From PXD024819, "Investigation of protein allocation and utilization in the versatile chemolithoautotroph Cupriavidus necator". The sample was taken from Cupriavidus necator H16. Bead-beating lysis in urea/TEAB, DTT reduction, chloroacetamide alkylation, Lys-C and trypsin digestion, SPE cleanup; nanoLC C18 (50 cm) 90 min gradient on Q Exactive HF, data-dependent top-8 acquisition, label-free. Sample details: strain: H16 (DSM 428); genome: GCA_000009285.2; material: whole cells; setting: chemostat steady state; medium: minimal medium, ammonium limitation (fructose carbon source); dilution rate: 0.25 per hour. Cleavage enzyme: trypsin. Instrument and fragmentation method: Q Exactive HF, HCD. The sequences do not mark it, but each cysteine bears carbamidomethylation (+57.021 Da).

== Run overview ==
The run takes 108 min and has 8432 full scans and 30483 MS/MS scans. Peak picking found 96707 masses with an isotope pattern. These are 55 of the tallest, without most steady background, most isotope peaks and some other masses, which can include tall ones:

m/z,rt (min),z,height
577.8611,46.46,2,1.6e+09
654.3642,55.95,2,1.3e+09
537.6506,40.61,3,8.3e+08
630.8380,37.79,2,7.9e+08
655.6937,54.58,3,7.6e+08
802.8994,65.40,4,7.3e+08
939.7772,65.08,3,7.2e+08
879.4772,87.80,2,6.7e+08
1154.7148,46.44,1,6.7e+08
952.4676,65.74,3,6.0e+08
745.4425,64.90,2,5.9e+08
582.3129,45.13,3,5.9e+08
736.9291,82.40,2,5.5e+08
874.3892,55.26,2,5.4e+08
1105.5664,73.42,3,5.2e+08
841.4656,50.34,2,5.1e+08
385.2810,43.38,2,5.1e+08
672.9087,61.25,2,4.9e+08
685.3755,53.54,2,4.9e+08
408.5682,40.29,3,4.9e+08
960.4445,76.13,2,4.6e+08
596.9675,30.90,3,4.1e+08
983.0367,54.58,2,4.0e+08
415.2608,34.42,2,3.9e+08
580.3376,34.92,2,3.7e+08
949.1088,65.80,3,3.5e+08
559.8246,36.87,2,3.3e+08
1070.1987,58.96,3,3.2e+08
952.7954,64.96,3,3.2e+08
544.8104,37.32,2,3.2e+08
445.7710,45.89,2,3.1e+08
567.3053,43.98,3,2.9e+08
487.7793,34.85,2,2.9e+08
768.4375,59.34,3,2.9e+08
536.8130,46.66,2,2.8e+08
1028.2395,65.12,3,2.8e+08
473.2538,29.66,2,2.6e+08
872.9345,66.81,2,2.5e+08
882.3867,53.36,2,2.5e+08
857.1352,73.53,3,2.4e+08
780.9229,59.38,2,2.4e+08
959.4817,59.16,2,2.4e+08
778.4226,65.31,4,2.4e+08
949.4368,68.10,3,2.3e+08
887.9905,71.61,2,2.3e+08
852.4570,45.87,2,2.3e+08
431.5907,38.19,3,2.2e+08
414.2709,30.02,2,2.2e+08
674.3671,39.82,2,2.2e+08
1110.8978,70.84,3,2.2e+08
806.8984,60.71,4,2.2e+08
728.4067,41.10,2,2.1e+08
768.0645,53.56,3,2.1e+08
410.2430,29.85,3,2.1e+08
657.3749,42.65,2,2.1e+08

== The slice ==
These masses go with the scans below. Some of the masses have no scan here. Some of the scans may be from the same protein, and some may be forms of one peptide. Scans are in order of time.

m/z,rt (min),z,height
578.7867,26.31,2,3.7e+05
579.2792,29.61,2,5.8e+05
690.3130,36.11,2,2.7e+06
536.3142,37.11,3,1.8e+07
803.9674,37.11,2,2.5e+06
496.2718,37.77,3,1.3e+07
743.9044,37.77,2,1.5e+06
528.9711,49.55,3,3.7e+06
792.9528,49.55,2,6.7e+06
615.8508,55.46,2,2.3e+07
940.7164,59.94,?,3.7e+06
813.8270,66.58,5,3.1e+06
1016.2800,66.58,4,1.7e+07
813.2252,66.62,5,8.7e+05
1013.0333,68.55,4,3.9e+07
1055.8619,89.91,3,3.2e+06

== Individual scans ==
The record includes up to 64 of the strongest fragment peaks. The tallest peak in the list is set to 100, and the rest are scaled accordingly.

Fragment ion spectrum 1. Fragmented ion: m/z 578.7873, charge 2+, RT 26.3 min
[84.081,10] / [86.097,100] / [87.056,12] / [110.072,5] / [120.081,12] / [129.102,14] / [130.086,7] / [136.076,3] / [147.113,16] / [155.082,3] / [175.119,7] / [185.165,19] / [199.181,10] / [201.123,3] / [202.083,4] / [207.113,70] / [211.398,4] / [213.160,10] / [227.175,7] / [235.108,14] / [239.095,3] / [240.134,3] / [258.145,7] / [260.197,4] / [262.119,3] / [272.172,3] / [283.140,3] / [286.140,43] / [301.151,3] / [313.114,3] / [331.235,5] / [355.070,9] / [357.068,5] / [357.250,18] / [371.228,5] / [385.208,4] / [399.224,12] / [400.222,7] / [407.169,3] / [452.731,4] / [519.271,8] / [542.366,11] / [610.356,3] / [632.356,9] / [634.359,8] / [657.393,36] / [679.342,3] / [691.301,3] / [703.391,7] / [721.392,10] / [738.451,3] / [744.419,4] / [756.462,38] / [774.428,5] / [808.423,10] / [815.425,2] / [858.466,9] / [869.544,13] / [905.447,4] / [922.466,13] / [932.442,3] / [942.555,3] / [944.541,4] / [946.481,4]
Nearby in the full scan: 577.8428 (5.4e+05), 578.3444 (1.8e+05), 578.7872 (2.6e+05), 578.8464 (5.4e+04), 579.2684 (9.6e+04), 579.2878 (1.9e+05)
Sequence: SFNSSGM[Oxidation]VAIK
Probability: 99%
From: Cell division protein FtsA (ftsA, Q0K6M8)
Explained peaks:
mz,ion
84.081,imm. K-NH3
86.097,imm. L/I
87.056,imm. N
120.081,imm. F
129.102,y1-H2O
130.086,y1-NH3
147.113,y1
202.083,NS internal
207.113,a2
235.108,b2
260.197,y2
262.119,FN internal
331.235,y3
452.731,y9-H2O²⁺
634.359,y6
657.393,y7-CH4SO
721.392,y7
808.423,y8
858.466,y9-CH4SO
905.447,y9-NH3
922.466,y9

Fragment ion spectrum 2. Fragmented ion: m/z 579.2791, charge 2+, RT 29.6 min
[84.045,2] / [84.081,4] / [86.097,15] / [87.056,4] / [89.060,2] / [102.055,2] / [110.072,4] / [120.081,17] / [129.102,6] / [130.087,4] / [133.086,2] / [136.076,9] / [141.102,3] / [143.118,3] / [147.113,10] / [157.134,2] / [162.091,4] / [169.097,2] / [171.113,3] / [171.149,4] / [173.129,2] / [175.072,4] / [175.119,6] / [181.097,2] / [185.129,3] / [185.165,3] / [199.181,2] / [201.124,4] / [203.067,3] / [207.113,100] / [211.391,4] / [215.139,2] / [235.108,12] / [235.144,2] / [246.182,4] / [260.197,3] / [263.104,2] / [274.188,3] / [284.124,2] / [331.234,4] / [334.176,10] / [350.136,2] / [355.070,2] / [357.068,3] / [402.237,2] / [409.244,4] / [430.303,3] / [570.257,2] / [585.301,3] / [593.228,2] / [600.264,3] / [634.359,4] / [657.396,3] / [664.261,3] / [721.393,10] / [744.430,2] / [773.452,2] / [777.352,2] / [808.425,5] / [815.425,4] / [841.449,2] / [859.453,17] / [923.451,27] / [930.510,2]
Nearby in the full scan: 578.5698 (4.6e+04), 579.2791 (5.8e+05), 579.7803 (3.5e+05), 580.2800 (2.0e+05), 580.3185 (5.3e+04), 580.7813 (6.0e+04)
Compared with scan 1, the neutral mass is about 0.98 Da heavier. The peaks in common include scan 1's b2, y1, y2, y3, y6, y7 and y8. Shifted by that mass: that scan's y9 to 923.451.
Sequence: SFN[Deamidated]SSGM[Oxidation]VAIK
Probability: 99%
From: Cell division protein FtsA (ftsA, Q0K6M8)
Explained peaks:
mz,ion
84.081,imm. K-NH3
86.097,imm. L/I
120.081,imm. F
129.102,y1-H2O
130.087,y1-NH3
143.118,VA-CO internal
147.113,y1
157.134,AI-CO internal
171.113,VA internal
175.072,SS internal
185.129,AI internal
203.067,N[Deamidated]S internal
207.113,a2
235.108,b2
260.197,y2
263.104,FN[Deamidated] internal
331.234,y3
350.136,b3
430.303,y4
634.359,y6
657.396,y7-CH4SO
664.261,b7-CH4SO
721.393,y7
744.430,y8-CH4SO
808.425,y8
859.453,y9-CH4SO
923.451,y9

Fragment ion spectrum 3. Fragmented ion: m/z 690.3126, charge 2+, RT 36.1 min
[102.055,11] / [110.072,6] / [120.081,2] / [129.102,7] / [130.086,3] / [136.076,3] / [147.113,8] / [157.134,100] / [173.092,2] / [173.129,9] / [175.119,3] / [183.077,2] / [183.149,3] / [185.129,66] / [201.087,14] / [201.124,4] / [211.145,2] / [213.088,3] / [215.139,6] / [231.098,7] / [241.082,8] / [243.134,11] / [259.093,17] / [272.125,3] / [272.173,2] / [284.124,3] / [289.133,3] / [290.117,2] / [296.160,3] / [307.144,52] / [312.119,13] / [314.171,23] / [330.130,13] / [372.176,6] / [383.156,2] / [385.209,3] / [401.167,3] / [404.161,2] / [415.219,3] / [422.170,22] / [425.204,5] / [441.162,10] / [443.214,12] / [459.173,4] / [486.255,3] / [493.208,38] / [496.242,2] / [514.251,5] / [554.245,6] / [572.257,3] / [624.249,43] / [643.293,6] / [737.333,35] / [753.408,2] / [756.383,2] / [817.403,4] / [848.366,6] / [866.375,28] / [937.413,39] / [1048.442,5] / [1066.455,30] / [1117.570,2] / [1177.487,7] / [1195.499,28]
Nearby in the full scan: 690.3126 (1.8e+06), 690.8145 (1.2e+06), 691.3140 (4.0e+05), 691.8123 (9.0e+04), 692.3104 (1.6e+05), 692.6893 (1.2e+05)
Sequence: ALEEAELMADCK
Probability: 99%
From: Cell division protein FtsA (ftsA, Q0K6M8)
Explained peaks:
mz,ion
102.055,imm. E
129.102,y1-H2O
130.086,y1-NH3
147.113,y1
157.134,a2
173.092,EA-CO internal
183.077,EA-H2O internal
185.129,b2
201.087,EA internal
215.139,LE-CO internal
231.098,EE-CO internal
241.082,EE-H2O internal
243.134,LE internal
259.093,EE internal
289.133,y2-H2O
290.117,y2-NH3
296.160,b3-H2O
307.144,y2
312.119,EEA-H2O internal
314.171,b3
330.130,EEA internal
372.176,LEE internal
404.161,y3-H2O
415.219,a4
422.170,y3
425.204,b4-H2O
443.214,b4
459.173,EEAE internal
486.255,a5
493.208,y4
496.242,b5-H2O
514.251,b5
624.249,y5
643.293,b6
737.333,y6
756.383,b7
848.366,y7-H2O
866.375,y7
937.413,y8
1048.442,y9-H2O
1066.455,y9
1177.487,y10-H2O
1195.499,y10

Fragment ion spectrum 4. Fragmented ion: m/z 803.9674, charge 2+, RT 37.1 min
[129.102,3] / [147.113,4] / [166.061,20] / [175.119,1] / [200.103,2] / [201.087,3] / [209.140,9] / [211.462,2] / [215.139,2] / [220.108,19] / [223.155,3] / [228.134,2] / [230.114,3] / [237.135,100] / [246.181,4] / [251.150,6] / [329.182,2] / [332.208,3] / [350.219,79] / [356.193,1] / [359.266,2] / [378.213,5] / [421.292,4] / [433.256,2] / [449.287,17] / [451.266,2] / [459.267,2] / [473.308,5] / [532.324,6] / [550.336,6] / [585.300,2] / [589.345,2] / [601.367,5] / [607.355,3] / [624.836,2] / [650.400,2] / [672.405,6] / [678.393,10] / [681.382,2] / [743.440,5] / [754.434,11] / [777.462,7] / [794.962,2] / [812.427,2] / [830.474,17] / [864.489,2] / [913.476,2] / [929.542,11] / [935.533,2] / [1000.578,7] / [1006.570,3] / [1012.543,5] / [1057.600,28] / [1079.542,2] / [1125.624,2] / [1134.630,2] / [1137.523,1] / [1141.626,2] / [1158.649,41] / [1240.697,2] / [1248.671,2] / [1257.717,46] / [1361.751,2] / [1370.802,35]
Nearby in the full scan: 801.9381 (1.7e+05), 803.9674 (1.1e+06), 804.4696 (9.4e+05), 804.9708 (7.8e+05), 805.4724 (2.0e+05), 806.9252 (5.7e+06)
Sequence: VHIVTGAVSAAQNIVK
Probability: 99%
From: Cell division protein FtsA (ftsA, Q0K6M8)
Explained peaks:
mz,ion
129.102,y1-H2O
147.113,y1
200.103,AQ internal
209.140,a2
223.155,HI-CO internal
228.134,NI internal
230.114,TGA internal
237.135,b2
246.181,y2
251.150,HI internal
329.182,VTGA internal
332.208,b3-H2O
350.219,b3
356.193,QNI internal
359.266,y3
421.292,a4
449.287,b4
451.266,HIVT internal
459.267,b10-H2O²⁺
473.308,y4
532.324,b5-H2O
550.336,b5
589.345,b6-H2O
601.367,y5
607.355,b6
624.836,b13²⁺
650.400,a7
672.405,y6
678.393,b7
681.382,b14²⁺
743.440,y7
754.434,y15²⁺
777.462,b8
794.962,p-H2O²⁺
830.474,y8
864.489,b9
929.542,y9
935.533,b10
1000.578,y10
1006.570,b11
1057.600,y11
1134.630,b12
1141.626,y12-NH3
1158.649,y12
1240.697,y13-NH3
1248.671,b13
1257.717,y13
1361.751,b14
1370.802,y14

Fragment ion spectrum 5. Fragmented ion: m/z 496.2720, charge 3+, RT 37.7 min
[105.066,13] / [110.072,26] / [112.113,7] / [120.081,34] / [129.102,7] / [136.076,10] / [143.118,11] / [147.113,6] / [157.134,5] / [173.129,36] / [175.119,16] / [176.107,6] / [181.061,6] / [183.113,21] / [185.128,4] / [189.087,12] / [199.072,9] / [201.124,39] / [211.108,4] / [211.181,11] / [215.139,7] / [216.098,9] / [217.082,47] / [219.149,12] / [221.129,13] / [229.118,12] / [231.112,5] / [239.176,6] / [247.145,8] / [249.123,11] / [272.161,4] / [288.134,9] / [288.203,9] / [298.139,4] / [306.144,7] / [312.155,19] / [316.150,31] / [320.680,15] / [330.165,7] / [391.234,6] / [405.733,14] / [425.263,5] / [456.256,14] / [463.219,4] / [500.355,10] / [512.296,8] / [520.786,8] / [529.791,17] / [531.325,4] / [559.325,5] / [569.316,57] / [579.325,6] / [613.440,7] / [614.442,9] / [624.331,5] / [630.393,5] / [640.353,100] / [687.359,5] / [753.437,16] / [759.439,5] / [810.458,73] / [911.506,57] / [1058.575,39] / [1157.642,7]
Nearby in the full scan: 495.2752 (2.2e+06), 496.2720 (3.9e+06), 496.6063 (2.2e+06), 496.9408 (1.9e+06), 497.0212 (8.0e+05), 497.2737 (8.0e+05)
Sequence: ISEVFTGIAGSHIR
Probability: 99%
From: Cell division protein FtsA (ftsA, Q0K6M8)
Explained peaks:
mz,ion
110.072,imm. H
120.081,imm. F
157.134,IA-CO internal
173.129,a2
175.119,y1
183.113,b2-H2O
185.128,IA internal
189.087,SE-CO internal
199.072,SE-H2O internal
201.124,b2
211.108,EV-H2O internal
216.098,AGS internal
217.082,SE internal
219.149,VF-CO internal
221.129,FT-CO internal
229.118,EV internal
231.112,FT-H2O internal
247.145,VF internal
249.123,FT internal
272.161,TGI internal
288.134,FTG-H2O internal
288.203,y2
298.139,SEV-H2O internal
306.144,FTG internal
312.155,b3-H2O
316.150,SEV internal
320.680,y6²⁺
330.165,b3
405.733,y8²⁺
425.263,y3
456.256,y9²⁺
463.219,SEVF internal
512.296,y4
520.786,y10-H2O²⁺
529.791,y10²⁺
569.316,y5
579.325,y11²⁺
640.353,y6
687.359,y13²⁺
753.437,y7
810.458,y8
911.506,y9
1058.575,y10
1157.642,y11

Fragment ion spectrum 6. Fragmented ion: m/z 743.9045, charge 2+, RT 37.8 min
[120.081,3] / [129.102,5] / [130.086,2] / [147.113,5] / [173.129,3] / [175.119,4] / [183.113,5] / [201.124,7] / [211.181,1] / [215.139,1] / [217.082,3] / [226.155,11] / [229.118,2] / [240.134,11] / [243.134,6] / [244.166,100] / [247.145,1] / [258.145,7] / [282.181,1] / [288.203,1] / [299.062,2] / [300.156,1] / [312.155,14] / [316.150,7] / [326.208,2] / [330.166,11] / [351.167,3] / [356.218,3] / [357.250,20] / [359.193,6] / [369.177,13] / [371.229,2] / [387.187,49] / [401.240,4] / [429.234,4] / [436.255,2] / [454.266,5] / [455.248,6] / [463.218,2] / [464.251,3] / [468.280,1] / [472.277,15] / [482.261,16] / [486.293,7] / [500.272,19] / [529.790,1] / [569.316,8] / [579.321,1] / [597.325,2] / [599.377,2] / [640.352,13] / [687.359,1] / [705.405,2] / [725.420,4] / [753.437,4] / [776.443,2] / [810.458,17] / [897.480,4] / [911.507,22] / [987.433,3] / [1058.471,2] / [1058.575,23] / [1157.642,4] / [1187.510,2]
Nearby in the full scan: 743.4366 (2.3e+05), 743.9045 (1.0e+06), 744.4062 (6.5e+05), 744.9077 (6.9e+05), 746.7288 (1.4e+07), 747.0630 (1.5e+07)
Same neutral mass as scan 5, in a different charge state and at about the same time. Recurring here: that scan's y7, y8, y9, y10, y10²⁺, y11, y11²⁺ and y13²⁺.
Sequence: ISEVFTGIAGSHIR
Probability: 99%
From: Cell division protein FtsA (ftsA, Q0K6M8)
Explained peaks:
mz,ion
120.081,imm. F
173.129,a2
175.119,y1
183.113,b2-H2O
201.124,b2
288.203,y2
312.155,b3-H2O
316.150,SEV internal
330.166,b3
401.240,a4
429.234,b4
463.218,SEVF internal
529.790,y10²⁺
569.316,y5
579.321,y11²⁺
640.352,y6
687.359,y13²⁺
753.437,y7
810.458,y8
911.507,y9
1058.575,y10
1157.642,y11

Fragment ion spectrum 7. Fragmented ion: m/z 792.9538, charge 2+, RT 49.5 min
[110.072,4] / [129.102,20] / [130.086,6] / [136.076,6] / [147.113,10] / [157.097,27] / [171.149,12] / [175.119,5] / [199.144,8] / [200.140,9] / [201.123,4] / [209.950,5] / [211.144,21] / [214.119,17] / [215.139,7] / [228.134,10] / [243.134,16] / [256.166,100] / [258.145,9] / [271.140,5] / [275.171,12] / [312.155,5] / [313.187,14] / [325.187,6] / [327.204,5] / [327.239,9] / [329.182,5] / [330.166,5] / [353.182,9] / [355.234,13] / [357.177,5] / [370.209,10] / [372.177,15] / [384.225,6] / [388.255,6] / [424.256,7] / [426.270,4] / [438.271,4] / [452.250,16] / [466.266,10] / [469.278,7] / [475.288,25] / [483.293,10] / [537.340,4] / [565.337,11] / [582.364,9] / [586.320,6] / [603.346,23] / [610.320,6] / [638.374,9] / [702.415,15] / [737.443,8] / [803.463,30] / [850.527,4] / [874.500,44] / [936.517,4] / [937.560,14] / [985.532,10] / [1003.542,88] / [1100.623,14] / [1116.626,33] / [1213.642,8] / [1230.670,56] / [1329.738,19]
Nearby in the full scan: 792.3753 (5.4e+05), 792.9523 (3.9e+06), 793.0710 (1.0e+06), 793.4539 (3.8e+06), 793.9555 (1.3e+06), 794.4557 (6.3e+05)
Sequence: GVVVNIEATVQSIQK
Probability: 99%
From: Cell division protein FtsA (ftsA, Q0K6M8)
Explained peaks:
mz,ion
129.102,a2
130.086,y1-NH3
147.113,y1
157.097,b2
171.149,VV-CO internal
199.144,VV internal
200.140,NI-CO internal
201.123,TV internal
214.119,VN internal
215.139,IE-CO internal
228.134,NI internal
243.134,IE internal
256.166,b3
258.145,y2-NH3
275.171,y2
313.187,VVN internal
327.204,VNI internal
327.239,a4
329.182,TVQ internal
355.234,b4
357.177,NIE internal
388.255,y3
426.270,VVNI internal
452.250,b5-NH3
469.278,b5
475.288,y4
565.337,b6-NH3
582.364,b6
586.320,y5-NH3
603.346,y5
702.415,y6
803.463,y7
874.500,y8
985.532,y9-H2O
1003.542,y9
1116.626,y10
1213.642,y11-NH3
1230.670,y11
1329.738,y12

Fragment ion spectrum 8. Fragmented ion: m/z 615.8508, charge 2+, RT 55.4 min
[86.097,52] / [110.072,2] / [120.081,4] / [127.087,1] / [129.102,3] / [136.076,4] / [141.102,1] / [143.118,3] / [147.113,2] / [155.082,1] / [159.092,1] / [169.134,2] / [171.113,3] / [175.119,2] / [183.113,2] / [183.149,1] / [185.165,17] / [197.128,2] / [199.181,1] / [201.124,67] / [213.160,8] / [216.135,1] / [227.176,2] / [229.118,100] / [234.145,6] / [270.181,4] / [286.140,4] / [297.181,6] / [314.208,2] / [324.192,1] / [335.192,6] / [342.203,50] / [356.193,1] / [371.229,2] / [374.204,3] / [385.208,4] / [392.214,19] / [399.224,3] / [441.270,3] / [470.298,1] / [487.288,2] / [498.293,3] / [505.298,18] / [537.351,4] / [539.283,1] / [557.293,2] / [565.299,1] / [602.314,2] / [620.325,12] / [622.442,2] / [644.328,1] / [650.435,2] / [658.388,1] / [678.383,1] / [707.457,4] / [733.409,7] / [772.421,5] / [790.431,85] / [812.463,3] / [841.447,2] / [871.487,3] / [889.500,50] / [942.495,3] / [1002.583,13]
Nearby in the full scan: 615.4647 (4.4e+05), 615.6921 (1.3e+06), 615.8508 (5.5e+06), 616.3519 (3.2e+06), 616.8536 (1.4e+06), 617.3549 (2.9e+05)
Sequence: DLLVGLDIGTSK
Probability: 99%
From: Cell division protein FtsA (ftsA, Q0K6M8)
Explained peaks:
mz,ion
86.097,imm. L/I
129.102,y1-H2O
143.118,GL-CO internal
147.113,y1
171.113,GL internal
185.165,LV-CO internal
199.181,LL-CO internal
201.124,a2
213.160,LV internal
216.135,y2-H2O
227.176,LL internal
229.118,b2
234.145,y2
270.181,LVG internal
286.140,GLD internal
314.208,a3
324.192,b3-H2O
335.192,y3
342.203,b3
374.204,y4-H2O
385.208,VGLD internal
392.214,y4
399.224,GLDI internal
441.270,b4
470.298,a5
487.288,y5-H2O
498.293,b5
505.298,y5
602.314,y6-H2O
620.325,y6
733.409,y7
772.421,y8-H2O
790.431,y8
871.487,y9-H2O
889.500,y9
1002.583,y10

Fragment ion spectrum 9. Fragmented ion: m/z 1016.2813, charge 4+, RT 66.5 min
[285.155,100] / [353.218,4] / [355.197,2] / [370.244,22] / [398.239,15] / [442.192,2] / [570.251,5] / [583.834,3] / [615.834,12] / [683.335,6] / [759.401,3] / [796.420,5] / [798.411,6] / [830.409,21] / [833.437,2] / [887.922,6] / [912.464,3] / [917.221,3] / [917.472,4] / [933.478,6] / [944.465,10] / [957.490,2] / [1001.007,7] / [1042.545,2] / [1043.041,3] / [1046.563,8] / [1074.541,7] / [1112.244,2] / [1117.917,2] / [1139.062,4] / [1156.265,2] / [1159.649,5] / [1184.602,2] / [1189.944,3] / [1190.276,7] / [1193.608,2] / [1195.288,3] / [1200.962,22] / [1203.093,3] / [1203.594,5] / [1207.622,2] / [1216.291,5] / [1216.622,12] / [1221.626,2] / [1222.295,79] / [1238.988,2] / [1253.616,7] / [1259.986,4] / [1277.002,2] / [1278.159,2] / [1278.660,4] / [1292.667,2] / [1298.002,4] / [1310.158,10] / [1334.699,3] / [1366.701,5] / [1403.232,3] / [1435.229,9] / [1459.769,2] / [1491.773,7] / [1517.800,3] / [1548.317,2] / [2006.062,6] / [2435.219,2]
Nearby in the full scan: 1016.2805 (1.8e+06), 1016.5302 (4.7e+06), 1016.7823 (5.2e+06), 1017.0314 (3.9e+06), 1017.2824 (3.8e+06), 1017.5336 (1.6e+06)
Sequence: AVNIPTDQQILHILTQEFIIDGQEDVREPIGM[Oxidation]SGIR
Probability: 99%
From: Cell division protein FtsA (ftsA, Q0K6M8)
Explained peaks:
mz,ion
285.155,b3
370.244,a4
398.239,b4
442.192,PTDQ internal
570.251,PTDQQ internal
583.834,y11-CH4SO²⁺
615.834,y11²⁺
683.335,PTDQQI internal
798.411,y15-CH4SO²⁺
830.409,y15²⁺
887.922,y16²⁺
912.464,y17-CH4SO²⁺
944.465,y17²⁺
957.490,y9-H2O
1001.007,y18²⁺
1042.545,y19-CH4SO²⁺
1043.041,y19-CH4SO²⁺ isotope
1074.541,y19²⁺
1117.917,y29³⁺
1139.062,y20²⁺
1156.265,y30³⁺
1189.944,y31³⁺
1190.276,y31³⁺ isotope
1203.093,y21²⁺
1203.594,y21²⁺ isotope
1222.295,y32³⁺
1253.616,y22²⁺
1259.986,y33³⁺
1278.159,y23-CH4SO²⁺
1278.660,y23-CH4SO²⁺ isotope
1298.002,y34³⁺
1310.158,y23²⁺
1334.699,y24-CH4SO²⁺
1366.701,y24²⁺
1403.232,y25-CH4SO²⁺
1435.229,y25²⁺
1459.769,y26-CH4SO²⁺
1491.773,y26²⁺
1548.317,y27²⁺

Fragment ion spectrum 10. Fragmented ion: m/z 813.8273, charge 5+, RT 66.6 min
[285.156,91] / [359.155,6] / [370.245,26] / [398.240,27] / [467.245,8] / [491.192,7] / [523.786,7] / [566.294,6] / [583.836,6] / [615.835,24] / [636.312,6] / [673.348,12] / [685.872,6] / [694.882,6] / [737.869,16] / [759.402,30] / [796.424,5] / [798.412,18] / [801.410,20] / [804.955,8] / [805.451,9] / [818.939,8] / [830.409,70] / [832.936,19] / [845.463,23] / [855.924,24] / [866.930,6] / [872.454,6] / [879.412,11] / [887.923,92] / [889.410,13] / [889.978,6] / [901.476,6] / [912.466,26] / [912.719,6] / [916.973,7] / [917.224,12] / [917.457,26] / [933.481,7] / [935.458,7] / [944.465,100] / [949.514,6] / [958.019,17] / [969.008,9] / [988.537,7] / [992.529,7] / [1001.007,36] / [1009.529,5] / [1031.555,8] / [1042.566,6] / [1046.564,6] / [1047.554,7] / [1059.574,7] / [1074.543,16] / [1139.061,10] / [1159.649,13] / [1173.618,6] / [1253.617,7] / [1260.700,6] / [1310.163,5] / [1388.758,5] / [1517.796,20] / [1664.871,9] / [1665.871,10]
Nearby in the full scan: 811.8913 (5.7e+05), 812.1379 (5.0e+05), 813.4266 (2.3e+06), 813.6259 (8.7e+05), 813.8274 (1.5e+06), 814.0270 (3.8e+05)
Sequence: AVNIPTDQQILHILTQEFIIDGQEDVREPIGM[Oxidation]SGIR selected as M+3
Probability: 90%
From: Cell division protein FtsA (ftsA, Q0K6M8)
Explained peaks:
mz,ion
285.156,b3
359.155,TQE internal
370.245,a4
398.240,b4
583.836,y11-CH4SO²⁺
615.835,y11²⁺
636.312,y6
673.348,y12²⁺
737.869,y13²⁺
798.412,y15-CH4SO²⁺
830.409,y15²⁺
855.924,y16-CH4SO²⁺
879.412,y16-NH3²⁺
887.923,y16²⁺
912.466,y17-CH4SO²⁺
935.458,y17-H2O²⁺
944.465,y17²⁺
958.019,b17²⁺
969.008,y18-CH4SO²⁺
1001.007,y18²⁺
1031.555,b18²⁺
1074.543,y19²⁺
1139.061,y20²⁺
1253.617,y22²⁺
1310.163,y23²⁺

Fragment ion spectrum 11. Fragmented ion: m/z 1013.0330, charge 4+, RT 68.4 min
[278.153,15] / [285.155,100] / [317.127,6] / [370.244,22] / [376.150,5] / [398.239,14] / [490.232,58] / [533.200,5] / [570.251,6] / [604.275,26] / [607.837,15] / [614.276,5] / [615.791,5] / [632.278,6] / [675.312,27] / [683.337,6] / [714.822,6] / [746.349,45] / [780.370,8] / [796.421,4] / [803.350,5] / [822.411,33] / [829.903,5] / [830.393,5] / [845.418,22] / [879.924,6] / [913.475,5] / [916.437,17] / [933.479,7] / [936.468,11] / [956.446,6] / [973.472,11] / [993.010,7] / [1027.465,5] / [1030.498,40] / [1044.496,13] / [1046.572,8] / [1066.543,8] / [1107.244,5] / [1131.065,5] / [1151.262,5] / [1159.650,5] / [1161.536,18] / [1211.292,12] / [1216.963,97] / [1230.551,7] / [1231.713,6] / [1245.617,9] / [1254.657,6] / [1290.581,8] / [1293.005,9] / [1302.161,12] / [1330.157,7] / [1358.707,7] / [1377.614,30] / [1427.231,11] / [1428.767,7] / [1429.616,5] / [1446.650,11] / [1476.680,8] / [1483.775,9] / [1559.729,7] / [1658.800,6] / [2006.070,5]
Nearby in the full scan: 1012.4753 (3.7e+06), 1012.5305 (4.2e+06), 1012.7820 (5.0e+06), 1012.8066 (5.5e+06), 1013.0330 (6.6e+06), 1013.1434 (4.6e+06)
Sequence: AVNIPTDQQILHILTQEFIIDGQEDVREPIGMSGIR selected as M+3
Probability: 90%
From: Cell division protein FtsA (ftsA, Q0K6M8)
Explained peaks:
mz,ion
285.155,b3
370.244,a4
398.239,b4
570.251,PTDQQ internal
607.837,y11²⁺
683.337,PTDQQI internal
822.411,y15²⁺
879.924,y16²⁺
936.468,y17²⁺
993.010,y18²⁺
1066.543,y19²⁺
1131.065,y20²⁺
1216.963,y32³⁺
1245.617,y22²⁺
1254.657,y33³⁺
1302.161,y23²⁺
1358.707,y24²⁺
1427.231,y25²⁺
1483.775,y26²⁺

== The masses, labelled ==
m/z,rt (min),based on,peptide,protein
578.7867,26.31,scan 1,SFNSSGM[Oxidation]VAIK,ftsA
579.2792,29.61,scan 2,SFN[Deamidated]SSGM[Oxidation]VAIK,ftsA
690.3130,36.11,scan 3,ALEEAELMADCK,ftsA
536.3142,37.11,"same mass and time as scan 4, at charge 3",VHIVTGAVSAAQNIVK,ftsA
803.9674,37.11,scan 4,VHIVTGAVSAAQNIVK,ftsA
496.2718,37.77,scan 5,ISEVFTGIAGSHIR,ftsA
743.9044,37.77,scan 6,ISEVFTGIAGSHIR,ftsA
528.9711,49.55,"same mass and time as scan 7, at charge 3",GVVVNIEATVQSIQK,ftsA
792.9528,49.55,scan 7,GVVVNIEATVQSIQK,ftsA
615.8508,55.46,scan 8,DLLVGLDIGTSK,ftsA
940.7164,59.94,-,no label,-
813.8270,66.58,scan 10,AVNIPTDQQILHILTQEFIIDGQEDVREPIGM[Oxidation]SGIR selected as M+3,ftsA
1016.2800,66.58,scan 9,AVNIPTDQQILHILTQEFIIDGQEDVREPIGM[Oxidation]SGIR,ftsA
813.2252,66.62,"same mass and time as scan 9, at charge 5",AVNIPTDQQILHILTQEFIIDGQEDVREPIGM[Oxidation]SGIR,ftsA
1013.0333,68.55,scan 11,AVNIPTDQQILHILTQEFIIDGQEDVREPIGMSGIR selected as M+3,ftsA
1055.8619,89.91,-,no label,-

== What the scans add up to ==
- Scans 1, 2, 3, 4, 5, 6, 7, 8, 9, 10 and 11: 7 peptides of Cell division protein FtsA (ftsA, Q0K6M8). These scans cover residues 7-18, 48-99, 117-152 and 157-172 of its 410 residues.